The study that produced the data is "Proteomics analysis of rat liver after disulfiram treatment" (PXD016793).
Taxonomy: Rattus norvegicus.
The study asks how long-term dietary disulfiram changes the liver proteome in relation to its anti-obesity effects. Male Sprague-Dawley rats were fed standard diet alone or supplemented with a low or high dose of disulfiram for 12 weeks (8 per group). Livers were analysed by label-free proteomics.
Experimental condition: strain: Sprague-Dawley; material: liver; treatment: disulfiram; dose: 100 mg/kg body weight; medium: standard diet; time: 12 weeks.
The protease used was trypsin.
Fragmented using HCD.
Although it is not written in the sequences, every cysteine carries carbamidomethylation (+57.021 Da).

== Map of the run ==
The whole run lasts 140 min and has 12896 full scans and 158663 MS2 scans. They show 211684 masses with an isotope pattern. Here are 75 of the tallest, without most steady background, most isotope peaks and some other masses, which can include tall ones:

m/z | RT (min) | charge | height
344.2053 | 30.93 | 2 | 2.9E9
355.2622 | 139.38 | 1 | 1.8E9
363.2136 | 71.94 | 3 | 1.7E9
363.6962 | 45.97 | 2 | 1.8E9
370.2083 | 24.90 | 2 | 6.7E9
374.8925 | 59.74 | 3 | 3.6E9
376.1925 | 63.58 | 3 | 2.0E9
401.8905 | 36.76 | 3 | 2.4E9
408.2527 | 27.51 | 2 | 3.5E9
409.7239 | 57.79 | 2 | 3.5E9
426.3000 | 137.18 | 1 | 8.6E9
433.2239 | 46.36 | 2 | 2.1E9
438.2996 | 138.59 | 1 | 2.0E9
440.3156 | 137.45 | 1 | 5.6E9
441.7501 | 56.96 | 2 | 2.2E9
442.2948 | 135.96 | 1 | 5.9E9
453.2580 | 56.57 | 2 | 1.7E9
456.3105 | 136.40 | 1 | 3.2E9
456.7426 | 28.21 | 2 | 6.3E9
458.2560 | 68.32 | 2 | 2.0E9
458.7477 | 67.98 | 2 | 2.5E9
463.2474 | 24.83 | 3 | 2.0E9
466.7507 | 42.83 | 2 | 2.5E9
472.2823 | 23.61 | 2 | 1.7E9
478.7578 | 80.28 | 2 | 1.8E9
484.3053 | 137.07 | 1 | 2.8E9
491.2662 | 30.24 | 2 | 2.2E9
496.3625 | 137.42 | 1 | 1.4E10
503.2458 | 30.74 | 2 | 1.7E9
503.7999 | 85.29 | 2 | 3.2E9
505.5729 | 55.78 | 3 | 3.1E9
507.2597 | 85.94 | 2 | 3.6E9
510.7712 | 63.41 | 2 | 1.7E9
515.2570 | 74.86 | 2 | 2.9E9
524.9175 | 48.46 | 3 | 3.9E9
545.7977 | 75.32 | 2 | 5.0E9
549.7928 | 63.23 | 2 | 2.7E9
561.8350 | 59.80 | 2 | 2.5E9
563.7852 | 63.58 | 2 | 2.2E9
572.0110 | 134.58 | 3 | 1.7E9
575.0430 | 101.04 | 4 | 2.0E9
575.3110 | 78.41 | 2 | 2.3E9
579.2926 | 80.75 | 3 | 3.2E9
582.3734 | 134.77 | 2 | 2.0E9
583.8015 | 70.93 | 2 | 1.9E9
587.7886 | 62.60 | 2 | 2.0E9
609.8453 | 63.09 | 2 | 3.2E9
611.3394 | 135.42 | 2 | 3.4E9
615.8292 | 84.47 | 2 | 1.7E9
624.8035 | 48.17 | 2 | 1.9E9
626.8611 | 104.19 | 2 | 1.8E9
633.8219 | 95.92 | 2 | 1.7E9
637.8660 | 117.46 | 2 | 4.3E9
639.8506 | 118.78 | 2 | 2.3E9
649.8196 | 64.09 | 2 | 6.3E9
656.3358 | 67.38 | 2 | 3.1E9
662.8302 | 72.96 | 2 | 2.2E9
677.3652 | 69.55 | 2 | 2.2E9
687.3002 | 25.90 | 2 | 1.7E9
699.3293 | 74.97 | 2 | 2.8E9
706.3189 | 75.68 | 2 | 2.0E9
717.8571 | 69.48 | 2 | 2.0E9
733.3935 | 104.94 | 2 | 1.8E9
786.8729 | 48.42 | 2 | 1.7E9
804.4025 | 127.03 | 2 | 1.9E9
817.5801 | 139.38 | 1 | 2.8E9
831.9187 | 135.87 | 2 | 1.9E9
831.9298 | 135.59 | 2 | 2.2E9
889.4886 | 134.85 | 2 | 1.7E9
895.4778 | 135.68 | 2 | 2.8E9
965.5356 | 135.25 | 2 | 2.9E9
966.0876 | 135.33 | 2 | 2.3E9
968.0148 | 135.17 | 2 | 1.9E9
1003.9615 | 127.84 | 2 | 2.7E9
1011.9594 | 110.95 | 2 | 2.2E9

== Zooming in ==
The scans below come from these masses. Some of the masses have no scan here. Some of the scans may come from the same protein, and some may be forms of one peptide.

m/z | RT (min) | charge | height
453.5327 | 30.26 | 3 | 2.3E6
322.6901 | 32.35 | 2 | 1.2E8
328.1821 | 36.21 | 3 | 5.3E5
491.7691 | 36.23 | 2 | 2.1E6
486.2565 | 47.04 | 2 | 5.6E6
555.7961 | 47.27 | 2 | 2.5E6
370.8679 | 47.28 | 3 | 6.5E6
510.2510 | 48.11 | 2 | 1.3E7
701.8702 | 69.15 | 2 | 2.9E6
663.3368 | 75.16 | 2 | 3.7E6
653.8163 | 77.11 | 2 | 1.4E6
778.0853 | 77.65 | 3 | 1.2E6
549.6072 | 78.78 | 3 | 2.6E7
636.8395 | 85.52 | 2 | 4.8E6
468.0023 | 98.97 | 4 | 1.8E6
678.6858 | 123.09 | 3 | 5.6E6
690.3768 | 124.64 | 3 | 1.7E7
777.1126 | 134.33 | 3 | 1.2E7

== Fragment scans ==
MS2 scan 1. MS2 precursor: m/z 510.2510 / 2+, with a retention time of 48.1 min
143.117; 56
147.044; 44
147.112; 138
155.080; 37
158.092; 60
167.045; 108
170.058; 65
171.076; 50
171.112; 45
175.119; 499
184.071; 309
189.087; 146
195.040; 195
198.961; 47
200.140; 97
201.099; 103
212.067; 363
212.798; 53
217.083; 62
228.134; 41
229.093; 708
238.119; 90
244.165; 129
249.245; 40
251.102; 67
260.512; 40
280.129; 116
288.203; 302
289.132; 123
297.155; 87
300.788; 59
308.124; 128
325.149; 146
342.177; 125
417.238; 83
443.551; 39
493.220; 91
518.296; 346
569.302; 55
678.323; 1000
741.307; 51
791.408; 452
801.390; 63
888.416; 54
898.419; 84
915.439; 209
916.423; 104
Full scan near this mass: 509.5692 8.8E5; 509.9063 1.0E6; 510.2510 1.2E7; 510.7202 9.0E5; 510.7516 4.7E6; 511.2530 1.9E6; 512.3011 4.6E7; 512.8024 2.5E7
Hits:
1) NNICTEIR, very strong, 99%
Marked peaks: y_5 at 678.323, b_2 at 229.093, y_1 at 175.119, y_6 at 791.408, b_2-17 at 212.067, y_4 at 518.296, y_2 at 288.203, b_3-17 at 325.149, b_3 at 342.177, a_2 at 201.099, internal-NI-28 at 200.140, y_1-17 at 158.092, y_7-17 at 888.416, internal-NI at 228.134

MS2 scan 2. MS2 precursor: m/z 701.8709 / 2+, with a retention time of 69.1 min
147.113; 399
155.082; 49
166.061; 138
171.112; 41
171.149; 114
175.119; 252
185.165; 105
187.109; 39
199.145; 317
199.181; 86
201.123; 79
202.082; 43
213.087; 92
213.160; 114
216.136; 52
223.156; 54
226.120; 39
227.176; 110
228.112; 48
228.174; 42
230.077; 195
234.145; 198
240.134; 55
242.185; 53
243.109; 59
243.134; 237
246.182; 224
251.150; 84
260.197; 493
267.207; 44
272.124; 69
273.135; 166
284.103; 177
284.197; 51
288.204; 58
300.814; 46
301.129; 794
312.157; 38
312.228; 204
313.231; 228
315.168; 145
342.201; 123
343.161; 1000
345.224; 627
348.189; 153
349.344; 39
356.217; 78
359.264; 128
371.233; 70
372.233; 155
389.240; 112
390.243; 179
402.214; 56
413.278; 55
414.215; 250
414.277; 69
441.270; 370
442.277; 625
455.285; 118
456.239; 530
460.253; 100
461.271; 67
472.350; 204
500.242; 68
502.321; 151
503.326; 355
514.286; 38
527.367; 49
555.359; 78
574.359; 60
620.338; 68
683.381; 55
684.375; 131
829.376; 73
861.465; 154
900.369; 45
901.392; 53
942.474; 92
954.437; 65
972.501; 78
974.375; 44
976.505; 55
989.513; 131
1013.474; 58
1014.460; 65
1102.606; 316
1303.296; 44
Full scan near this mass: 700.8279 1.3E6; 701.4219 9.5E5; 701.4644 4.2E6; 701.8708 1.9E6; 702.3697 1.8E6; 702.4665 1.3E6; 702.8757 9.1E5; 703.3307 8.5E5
Hits:
1) YHLQSAELLNSK, very strong, 99%
Marked peaks: b_2 at 301.129, y_1 at 147.113, y_10 at 1102.606, b_3 at 414.215, y_2 at 234.145, a_2 at 273.135, y_8 at 861.465, y_3 at 348.189, internal-LNS at 315.168, y_9 at 989.513, b_8 at 942.474, y_9-17 at 972.501, internal-ELL at 356.217, b_7 at 829.376, y_11^2 at 620.338, y_4 at 461.271, y_5 at 574.359, y_2-18 at 216.136

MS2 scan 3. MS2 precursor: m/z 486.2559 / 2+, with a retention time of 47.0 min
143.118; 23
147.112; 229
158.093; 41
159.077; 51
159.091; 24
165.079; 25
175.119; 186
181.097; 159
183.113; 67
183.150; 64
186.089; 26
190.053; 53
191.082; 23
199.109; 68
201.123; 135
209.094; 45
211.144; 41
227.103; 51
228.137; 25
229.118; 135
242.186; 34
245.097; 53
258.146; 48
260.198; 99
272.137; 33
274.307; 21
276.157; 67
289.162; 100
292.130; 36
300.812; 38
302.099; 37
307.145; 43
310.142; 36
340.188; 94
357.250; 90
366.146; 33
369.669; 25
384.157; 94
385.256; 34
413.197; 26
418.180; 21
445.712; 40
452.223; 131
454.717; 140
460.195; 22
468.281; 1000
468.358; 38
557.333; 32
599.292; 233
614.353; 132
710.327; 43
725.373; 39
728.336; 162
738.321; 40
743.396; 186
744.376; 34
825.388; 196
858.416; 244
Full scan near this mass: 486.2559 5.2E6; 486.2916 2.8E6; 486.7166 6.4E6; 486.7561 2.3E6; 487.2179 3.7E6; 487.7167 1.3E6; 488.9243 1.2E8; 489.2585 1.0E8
Hits:
1) IDEGAPLEK, strong, 90%
Marked peaks: y_4-18 at 468.281, y_8 at 858.416, y_1 at 147.112, b_8 at 825.388, y_7 at 743.396, a_2 at 201.123, b_2 at 229.118, y_6 at 614.353, internal-PLE at 340.188, y_2 at 276.157, internal-PL-28 at 183.150, y_2-18 at 258.146, internal-PL at 211.144, y_7-18 at 725.373, internal-DEG at 302.099, y_5 at 557.333

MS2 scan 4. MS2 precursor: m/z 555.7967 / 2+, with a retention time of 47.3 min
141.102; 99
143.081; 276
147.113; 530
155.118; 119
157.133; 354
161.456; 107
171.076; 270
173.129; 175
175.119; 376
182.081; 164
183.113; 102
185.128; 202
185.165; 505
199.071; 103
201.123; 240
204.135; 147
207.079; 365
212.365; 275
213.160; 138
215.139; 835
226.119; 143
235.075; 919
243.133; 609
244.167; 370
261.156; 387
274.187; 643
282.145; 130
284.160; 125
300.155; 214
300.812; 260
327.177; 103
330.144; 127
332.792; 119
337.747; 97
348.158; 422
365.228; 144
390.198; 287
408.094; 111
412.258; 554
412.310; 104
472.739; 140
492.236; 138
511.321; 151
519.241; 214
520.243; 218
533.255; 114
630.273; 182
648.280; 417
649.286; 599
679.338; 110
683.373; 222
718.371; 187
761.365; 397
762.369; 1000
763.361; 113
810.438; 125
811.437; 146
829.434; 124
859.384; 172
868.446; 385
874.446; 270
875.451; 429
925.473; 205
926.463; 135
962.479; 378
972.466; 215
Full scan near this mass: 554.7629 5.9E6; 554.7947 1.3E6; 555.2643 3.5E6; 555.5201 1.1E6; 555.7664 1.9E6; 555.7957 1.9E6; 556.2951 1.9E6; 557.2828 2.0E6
Hits:
1) LEGQGDVPAPK, strong, 90%
Marked peaks: a_2 at 215.139, b_2 at 243.133, y_4 at 412.258, y_1 at 147.113, y_9 at 868.446, y_2 at 244.167, y_7 at 683.373, b_3 at 300.155, y_5 at 511.321, y_8 at 811.437, b_3-18 at 282.145

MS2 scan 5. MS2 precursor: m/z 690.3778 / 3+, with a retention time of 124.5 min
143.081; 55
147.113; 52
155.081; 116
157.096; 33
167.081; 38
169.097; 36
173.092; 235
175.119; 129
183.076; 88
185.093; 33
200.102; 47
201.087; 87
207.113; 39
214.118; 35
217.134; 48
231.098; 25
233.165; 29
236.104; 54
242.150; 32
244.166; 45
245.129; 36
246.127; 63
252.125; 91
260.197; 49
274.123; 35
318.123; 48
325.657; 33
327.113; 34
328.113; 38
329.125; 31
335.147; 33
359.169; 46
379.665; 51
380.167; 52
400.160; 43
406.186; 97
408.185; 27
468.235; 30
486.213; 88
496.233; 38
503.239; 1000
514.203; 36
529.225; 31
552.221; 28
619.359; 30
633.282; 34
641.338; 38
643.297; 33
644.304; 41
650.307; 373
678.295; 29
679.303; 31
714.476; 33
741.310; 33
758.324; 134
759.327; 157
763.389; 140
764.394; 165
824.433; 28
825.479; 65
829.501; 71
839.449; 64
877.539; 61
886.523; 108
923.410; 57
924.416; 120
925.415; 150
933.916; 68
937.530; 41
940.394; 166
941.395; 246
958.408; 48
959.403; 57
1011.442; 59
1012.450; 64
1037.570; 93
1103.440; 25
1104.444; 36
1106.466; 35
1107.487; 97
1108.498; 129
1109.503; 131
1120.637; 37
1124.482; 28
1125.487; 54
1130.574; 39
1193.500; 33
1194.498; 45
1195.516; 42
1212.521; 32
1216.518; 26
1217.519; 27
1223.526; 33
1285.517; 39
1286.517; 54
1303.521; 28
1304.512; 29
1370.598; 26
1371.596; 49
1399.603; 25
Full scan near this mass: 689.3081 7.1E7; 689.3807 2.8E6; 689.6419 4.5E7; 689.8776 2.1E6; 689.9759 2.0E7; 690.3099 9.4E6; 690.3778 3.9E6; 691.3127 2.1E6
Hits:
1) LVHQYIALGSFSEYTVLK at M+1, weak, 45%
Marked peaks: y_7 at 839.449, y_1 at 147.113, y_2 at 260.197, y_10 at 1130.574, b_5 at 641.338

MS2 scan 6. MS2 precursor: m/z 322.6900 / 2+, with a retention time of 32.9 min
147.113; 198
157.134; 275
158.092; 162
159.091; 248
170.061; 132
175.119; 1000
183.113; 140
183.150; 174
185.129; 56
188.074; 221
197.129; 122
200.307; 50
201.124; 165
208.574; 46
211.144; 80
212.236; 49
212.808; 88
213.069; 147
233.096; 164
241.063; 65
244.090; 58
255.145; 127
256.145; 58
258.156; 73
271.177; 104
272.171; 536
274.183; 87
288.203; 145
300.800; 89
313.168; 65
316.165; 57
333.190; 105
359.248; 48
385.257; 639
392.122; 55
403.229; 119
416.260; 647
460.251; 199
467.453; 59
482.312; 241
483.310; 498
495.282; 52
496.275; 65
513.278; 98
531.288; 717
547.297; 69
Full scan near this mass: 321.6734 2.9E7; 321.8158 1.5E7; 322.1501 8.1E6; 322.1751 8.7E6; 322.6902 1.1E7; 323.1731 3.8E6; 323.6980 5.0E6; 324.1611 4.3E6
Hits:
1) AIGNAAK, very weak, 25%
Marked peaks: a_2 at 157.134, y_5 at 460.251, y_1 at 147.113, y_2-17 at 201.124, y_4 at 403.229, y_3-18 at 271.177, b_2 at 185.129

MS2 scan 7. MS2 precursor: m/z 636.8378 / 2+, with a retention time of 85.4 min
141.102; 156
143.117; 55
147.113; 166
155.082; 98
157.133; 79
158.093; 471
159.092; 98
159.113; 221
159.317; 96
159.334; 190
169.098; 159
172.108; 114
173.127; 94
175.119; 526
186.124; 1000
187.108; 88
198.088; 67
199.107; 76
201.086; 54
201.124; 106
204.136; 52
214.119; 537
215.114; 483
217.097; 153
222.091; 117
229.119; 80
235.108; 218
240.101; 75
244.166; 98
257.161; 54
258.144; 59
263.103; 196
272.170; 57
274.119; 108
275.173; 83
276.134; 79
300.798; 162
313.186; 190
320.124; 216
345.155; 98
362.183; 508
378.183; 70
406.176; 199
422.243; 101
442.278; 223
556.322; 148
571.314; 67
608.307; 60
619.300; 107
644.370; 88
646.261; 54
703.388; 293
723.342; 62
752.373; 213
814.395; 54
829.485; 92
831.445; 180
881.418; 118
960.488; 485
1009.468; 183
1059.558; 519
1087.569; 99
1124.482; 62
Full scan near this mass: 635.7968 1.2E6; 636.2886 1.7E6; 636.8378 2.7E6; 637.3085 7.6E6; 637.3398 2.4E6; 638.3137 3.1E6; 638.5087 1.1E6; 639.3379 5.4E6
Hits:
1) NVVEQFNPGLR, very strong, 99%
Marked peaks: a_2 at 186.124, b_2 at 214.119, y_1 at 175.119, y_9 at 1059.558, y_8 at 960.488, y_1-17 at 158.093, y_6 at 703.388, y_4 at 442.278, b_3 at 313.186, y_7 at 831.445, y_5 at 556.322, internal-VE-28 at 201.124, internal-PG at 155.082, internal-VE at 229.119, internal-QF at 276.134

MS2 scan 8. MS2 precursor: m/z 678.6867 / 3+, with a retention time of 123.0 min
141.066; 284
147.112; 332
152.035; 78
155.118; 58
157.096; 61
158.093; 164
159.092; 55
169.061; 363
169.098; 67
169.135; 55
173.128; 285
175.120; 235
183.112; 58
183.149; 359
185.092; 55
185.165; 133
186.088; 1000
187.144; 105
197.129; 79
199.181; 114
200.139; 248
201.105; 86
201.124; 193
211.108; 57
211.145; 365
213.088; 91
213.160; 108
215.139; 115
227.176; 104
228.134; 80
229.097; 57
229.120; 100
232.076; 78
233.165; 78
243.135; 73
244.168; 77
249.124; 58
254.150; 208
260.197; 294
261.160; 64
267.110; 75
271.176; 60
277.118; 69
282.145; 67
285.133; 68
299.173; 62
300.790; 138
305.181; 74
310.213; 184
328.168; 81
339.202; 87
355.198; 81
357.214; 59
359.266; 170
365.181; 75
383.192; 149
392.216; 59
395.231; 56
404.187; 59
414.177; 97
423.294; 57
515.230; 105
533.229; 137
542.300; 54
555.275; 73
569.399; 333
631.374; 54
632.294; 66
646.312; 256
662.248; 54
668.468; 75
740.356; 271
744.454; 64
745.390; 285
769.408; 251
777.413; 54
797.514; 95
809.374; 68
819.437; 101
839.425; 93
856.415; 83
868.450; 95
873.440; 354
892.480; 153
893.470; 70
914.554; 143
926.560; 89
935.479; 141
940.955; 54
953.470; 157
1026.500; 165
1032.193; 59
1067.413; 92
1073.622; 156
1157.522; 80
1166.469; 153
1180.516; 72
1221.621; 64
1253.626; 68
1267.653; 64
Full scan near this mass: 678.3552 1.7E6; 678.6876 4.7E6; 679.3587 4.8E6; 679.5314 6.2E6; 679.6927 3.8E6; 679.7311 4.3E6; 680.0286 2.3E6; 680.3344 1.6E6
Hits:
1) ANITFEHM(+15.99)FEEVPIVIK at M+1, very strong, 98%
Marked peaks: b_2 at 186.088, b_2-17 at 169.061, y_5 at 569.399, y_1 at 147.112, y_2 at 260.197, internal-VPI at 310.213, y_3 at 359.266, a_2 at 158.093, y_9 at 1073.622, b_4-17 at 383.192, internal-FEH at 414.177, y_7 at 797.514, y_8 at 926.560, y_6 at 668.468, b_3-17 at 282.145, b_3 at 299.173, a_3 at 271.176, internal-PIVI at 423.294

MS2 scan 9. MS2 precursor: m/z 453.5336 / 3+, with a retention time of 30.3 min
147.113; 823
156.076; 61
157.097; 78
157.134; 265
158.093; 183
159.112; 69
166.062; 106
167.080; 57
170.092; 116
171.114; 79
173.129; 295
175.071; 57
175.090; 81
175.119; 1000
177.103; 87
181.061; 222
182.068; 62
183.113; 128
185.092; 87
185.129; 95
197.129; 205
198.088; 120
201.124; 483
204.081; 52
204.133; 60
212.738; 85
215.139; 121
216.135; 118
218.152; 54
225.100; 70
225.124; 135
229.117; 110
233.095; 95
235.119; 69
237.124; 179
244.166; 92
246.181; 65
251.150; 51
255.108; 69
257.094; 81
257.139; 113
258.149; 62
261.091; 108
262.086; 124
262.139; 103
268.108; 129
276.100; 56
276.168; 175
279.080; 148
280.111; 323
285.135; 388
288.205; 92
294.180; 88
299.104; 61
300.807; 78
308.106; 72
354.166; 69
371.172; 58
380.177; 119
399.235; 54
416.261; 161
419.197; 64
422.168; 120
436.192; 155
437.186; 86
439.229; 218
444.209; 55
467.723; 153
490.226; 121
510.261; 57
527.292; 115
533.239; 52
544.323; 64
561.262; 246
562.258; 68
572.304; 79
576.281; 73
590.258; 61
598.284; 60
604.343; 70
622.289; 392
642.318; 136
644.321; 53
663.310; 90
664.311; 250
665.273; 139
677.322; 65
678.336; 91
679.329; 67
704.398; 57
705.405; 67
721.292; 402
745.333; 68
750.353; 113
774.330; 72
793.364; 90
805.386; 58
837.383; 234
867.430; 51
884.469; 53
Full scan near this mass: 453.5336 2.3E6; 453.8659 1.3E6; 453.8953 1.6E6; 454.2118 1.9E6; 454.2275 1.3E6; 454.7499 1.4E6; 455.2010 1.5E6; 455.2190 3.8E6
Hits:
1) NM(+15.99)YPSSSHYTR, very strong, 99%
Marked peaks: y_1 at 175.119, y_7 at 837.383, y_3 at 439.229, y_1-17 at 158.093, y_2 at 276.168, y_8^2 at 467.723, b_2 at 262.086, b_2-64 at 198.088, y_6 at 750.353, y_4 at 576.281, y_7^2 at 419.197

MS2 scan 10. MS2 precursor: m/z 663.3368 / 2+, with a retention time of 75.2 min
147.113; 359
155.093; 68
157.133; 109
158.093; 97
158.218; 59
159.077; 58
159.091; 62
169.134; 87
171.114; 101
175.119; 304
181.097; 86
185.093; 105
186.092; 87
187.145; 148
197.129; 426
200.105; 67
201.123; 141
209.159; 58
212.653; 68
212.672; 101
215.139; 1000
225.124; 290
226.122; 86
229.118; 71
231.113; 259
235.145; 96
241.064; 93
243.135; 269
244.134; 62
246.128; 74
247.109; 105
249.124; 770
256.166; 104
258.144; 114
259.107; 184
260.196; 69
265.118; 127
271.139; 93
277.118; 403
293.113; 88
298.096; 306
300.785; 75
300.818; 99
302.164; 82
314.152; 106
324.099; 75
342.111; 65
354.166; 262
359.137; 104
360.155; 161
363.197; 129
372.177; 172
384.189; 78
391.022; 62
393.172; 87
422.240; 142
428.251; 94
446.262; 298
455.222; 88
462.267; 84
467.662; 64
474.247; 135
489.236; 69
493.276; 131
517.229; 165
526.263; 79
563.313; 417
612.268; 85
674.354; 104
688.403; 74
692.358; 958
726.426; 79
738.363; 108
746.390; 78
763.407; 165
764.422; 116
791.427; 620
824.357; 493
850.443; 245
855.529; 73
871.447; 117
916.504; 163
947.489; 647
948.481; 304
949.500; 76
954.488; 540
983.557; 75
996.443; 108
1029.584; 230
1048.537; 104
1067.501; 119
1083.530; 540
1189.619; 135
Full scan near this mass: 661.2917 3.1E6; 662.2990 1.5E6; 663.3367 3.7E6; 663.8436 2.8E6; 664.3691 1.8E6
Hits:
1) EIEYVETVTSR, strong, 90%
Marked peaks: a_2 at 215.139, y_6 at 692.358, y_7 at 791.427, y_8 at 954.488, y_9 at 1083.530, y_5 at 563.313, y_1 at 175.119, b_2-18 at 225.124, b_2 at 243.135, b_3-18 at 354.166, b_3 at 372.177, b_4-18 at 517.229, y_3 at 363.197, y_6-18 at 674.354, y_1-17 at 158.093, y_4 at 462.267
Probable second peptide in the scan: HCILDVSGNAIK/2 at m/z 663.84, with y_1 at 147.113, y_2 at 260.196, b_2 at 298.096, y_7 at 688.403, b_6 at 738.363, y_9 at 916.504, b_10 at 1067.501, y_11 at 1189.619

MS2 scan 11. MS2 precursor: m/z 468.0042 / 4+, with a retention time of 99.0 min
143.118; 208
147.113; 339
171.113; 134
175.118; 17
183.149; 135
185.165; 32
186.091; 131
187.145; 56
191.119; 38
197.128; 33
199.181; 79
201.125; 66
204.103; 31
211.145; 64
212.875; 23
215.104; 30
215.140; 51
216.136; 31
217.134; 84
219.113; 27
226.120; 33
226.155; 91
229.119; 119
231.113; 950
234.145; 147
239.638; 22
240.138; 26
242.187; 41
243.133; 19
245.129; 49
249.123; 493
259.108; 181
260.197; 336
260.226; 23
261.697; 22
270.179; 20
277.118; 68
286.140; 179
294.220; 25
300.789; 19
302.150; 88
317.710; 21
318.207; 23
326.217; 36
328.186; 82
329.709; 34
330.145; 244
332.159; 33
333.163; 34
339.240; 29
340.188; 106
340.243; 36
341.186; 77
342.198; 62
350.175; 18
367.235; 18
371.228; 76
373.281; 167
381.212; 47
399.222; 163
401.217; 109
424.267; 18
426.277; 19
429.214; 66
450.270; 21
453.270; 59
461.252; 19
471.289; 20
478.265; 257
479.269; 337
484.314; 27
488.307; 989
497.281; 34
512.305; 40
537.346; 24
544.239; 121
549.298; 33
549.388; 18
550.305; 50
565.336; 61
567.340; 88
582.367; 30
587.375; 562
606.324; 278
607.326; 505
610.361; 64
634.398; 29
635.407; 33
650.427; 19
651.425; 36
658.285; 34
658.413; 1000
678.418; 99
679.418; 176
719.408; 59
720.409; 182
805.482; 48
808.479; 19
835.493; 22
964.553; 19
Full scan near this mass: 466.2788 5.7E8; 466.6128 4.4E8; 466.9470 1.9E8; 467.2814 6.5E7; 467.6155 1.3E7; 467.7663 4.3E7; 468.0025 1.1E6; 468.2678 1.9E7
Hits: none found

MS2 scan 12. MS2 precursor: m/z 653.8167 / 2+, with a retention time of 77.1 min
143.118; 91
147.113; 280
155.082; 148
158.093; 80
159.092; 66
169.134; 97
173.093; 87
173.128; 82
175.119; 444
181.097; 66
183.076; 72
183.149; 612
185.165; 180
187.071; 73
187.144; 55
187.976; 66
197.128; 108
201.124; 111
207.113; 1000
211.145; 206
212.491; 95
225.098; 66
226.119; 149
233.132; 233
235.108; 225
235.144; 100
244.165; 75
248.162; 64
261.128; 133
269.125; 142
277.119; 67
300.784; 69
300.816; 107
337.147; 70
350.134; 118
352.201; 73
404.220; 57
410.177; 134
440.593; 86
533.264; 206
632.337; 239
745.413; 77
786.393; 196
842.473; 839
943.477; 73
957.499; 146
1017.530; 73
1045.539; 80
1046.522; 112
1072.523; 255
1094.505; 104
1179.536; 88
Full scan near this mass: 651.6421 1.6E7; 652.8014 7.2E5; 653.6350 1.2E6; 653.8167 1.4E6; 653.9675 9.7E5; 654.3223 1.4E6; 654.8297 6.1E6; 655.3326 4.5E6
Hits:
1) SFDDPIVQTER, very strong, 99%
Marked peaks: a_2 at 207.113, y_7 at 842.473, internal-PI-28 at 183.149, y_1 at 175.119, y_9 at 1072.523, y_5 at 632.337, b_2 at 235.108, y_4 at 533.264, internal-PI at 211.145, y_8 at 957.499, b_3 at 350.134, y_1-17 at 158.093, y_6 at 745.413

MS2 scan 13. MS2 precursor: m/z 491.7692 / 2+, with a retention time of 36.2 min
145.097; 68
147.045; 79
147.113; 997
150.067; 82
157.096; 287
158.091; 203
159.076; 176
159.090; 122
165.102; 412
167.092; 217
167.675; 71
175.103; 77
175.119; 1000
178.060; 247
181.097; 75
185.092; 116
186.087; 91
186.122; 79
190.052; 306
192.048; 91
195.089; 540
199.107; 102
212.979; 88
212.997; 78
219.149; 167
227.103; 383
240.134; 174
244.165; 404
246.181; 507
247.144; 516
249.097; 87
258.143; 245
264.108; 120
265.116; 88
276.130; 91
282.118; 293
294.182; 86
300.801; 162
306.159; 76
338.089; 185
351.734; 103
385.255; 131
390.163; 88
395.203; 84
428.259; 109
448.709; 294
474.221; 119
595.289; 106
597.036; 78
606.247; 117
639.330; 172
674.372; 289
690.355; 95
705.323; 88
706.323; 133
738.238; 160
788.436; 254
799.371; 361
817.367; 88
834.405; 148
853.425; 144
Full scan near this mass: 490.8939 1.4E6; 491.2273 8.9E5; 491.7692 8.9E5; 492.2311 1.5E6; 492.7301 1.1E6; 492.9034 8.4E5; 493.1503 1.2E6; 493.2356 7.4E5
Hits:
1) GHSIAELQK, strong, 95%
Marked peaks: y_1 at 147.113, b_2 at 195.089, b_3 at 282.118, y_7 at 788.436, y_2-17 at 258.143, a_2 at 167.092, b_3-18 at 264.108, b_6 at 595.289, b_7-18 at 690.355, b_4 at 395.203

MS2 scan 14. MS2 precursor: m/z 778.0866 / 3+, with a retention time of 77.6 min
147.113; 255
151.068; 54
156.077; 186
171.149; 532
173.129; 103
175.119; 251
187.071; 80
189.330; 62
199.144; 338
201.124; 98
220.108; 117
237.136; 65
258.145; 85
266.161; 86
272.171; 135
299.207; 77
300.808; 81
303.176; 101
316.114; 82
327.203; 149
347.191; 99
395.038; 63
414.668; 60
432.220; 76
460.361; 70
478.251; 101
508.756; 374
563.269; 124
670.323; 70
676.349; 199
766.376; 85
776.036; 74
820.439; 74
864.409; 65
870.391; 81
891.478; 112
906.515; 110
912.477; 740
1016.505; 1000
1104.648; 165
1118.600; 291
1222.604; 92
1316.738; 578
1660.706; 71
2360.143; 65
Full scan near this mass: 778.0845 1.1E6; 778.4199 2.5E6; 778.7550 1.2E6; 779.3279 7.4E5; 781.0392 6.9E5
Hits: no confident match

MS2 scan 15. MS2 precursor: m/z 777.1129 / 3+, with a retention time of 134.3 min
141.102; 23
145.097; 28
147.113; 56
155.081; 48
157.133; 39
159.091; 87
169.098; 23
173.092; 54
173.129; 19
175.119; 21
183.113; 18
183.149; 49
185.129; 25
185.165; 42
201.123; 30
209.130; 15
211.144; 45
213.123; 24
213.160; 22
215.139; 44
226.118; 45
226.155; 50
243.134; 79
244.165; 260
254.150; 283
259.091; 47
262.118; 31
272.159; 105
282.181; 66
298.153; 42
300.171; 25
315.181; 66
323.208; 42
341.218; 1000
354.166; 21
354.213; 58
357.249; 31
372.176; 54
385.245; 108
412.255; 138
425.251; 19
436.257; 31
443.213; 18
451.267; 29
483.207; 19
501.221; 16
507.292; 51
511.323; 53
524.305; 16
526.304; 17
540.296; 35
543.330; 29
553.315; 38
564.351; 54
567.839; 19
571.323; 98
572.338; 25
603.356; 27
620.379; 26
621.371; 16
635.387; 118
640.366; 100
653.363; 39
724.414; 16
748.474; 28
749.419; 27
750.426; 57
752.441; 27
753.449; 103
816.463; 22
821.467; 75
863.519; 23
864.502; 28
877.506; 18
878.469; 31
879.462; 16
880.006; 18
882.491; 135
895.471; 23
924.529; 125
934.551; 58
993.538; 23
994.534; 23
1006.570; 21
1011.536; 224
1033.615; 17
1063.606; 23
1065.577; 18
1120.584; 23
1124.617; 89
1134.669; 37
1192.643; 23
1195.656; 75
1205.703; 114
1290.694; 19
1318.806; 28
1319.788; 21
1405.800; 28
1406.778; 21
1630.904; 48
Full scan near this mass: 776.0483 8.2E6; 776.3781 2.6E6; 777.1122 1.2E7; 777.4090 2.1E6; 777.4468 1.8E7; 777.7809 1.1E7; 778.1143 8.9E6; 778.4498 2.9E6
Hits:
1) ATVLWKPGAPLAIEEIEVAPPK, very strong, 99%
Marked peaks: y_3 at 341.218, b_3-18 at 254.150, y_2 at 244.165, y_9 at 1011.536, y_4 at 412.255, y_8 at 882.491, b_9 at 924.529, b_12 at 1205.703, b_4 at 385.245, b_3 at 272.159, y_7 at 753.449, y_6 at 640.366, b_5 at 571.323, y_10 at 1124.617, imm. W at 159.091, internal-IE at 243.134, y_11 at 1195.656, internal-APL at 282.181, internal-WK at 315.181, internal-KPGA at 354.213, y_1 at 147.113, b_2 at 173.092, internal-IEE at 372.176, y_5 at 511.323, internal-PGAPLA at 507.292, y_2-18 at 226.155, internal-PL-28 at 183.149, y_16 at 1630.904, b_2-18 at 155.081, internal-EE at 259.091, internal-PGA at 226.118, internal-PL at 211.144, internal-IE-28 at 215.139, y_3-18 at 323.208, internal-VL-28 at 185.165, internal-LA-28 at 157.133, b_5-18 at 553.315, b_11 at 1134.669, a_4 at 357.249, internal-PGAPL at 436.257, internal-TV at 201.123, a_5 at 543.330, y_13 at 1405.800, a_2 at 145.097, b_12^2 at 603.356, internal-LA at 185.129, internal-LW at 300.171, internal-AP-28 at 141.102, internal-AP at 169.098, internal-VL at 213.160, internal-IEE-18 at 354.166, b_11^2 at 567.839, internal-TV-28 at 173.129, internal-TV-18 at 183.113, internal-AIEE at 443.213, y_17^2 at 880.006, internal-PLAIE at 524.305, b_14^2 at 724.414, internal-EEIE at 501.221

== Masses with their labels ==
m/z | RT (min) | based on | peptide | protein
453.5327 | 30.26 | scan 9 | NM(+15.99)YPSSSHYTR | Sugt1
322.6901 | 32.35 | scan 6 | AIGNAAK (only a guess) | Hspa4l, if the peptide is right
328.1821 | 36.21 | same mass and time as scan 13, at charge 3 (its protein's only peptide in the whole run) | GHSIAELQK | Dmac2 (rests on one peptide)
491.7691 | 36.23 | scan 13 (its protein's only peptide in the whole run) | GHSIAELQK | Dmac2 (rests on one peptide)
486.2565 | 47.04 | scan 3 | IDEGAPLEK | Adh6
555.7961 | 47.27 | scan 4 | LEGQGDVPAPK | Sugt1
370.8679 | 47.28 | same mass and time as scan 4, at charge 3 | LEGQGDVPAPK | Sugt1
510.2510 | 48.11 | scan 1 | NNICTEIR | Adh6
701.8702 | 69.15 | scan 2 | YHLQSAELLNSK | Baiap2l1
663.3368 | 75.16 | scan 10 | EIEYVETVTSR | Baiap2l1
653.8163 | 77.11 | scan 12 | SFDDPIVQTER | Hspa4l
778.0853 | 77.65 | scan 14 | unknown | -
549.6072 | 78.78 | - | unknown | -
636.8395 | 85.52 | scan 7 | NVVEQFNPGLR | Baiap2l1
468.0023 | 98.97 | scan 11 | unknown | -
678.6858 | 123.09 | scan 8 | ANITFEHM(+15.99)FEEVPIVIK at M+1 | Eif3h
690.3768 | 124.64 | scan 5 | LVHQYIALGSFSEYTVLK at M+1 (only a guess) | Adh6, if the peptide is right
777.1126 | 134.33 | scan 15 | ATVLWKPGAPLAIEEIEVAPPK | Adh6

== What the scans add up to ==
- Scans 1, 3 and 15: 3 peptides of Alcohol dehydrogenase 6 (Adh6, Q5XI95). These scans cover residues 12-33, 110-117 and 161-169 of its 376 residues. Scan 5 may belong here too.
- Scans 2, 7 and 10: 3 peptides of BAR/IMD domain-containing adapter protein 2-like 1 (Baiap2l1, Q3KR97). These scans cover residues 18-28, 160-170 and 210-221 of its 516 residues.
- Scans 4 and 9: 2 peptides of Protein SGT1 homolog (Sugt1, B0BN85). These scans cover residues 228-238 and 246-256 of its 336 residues.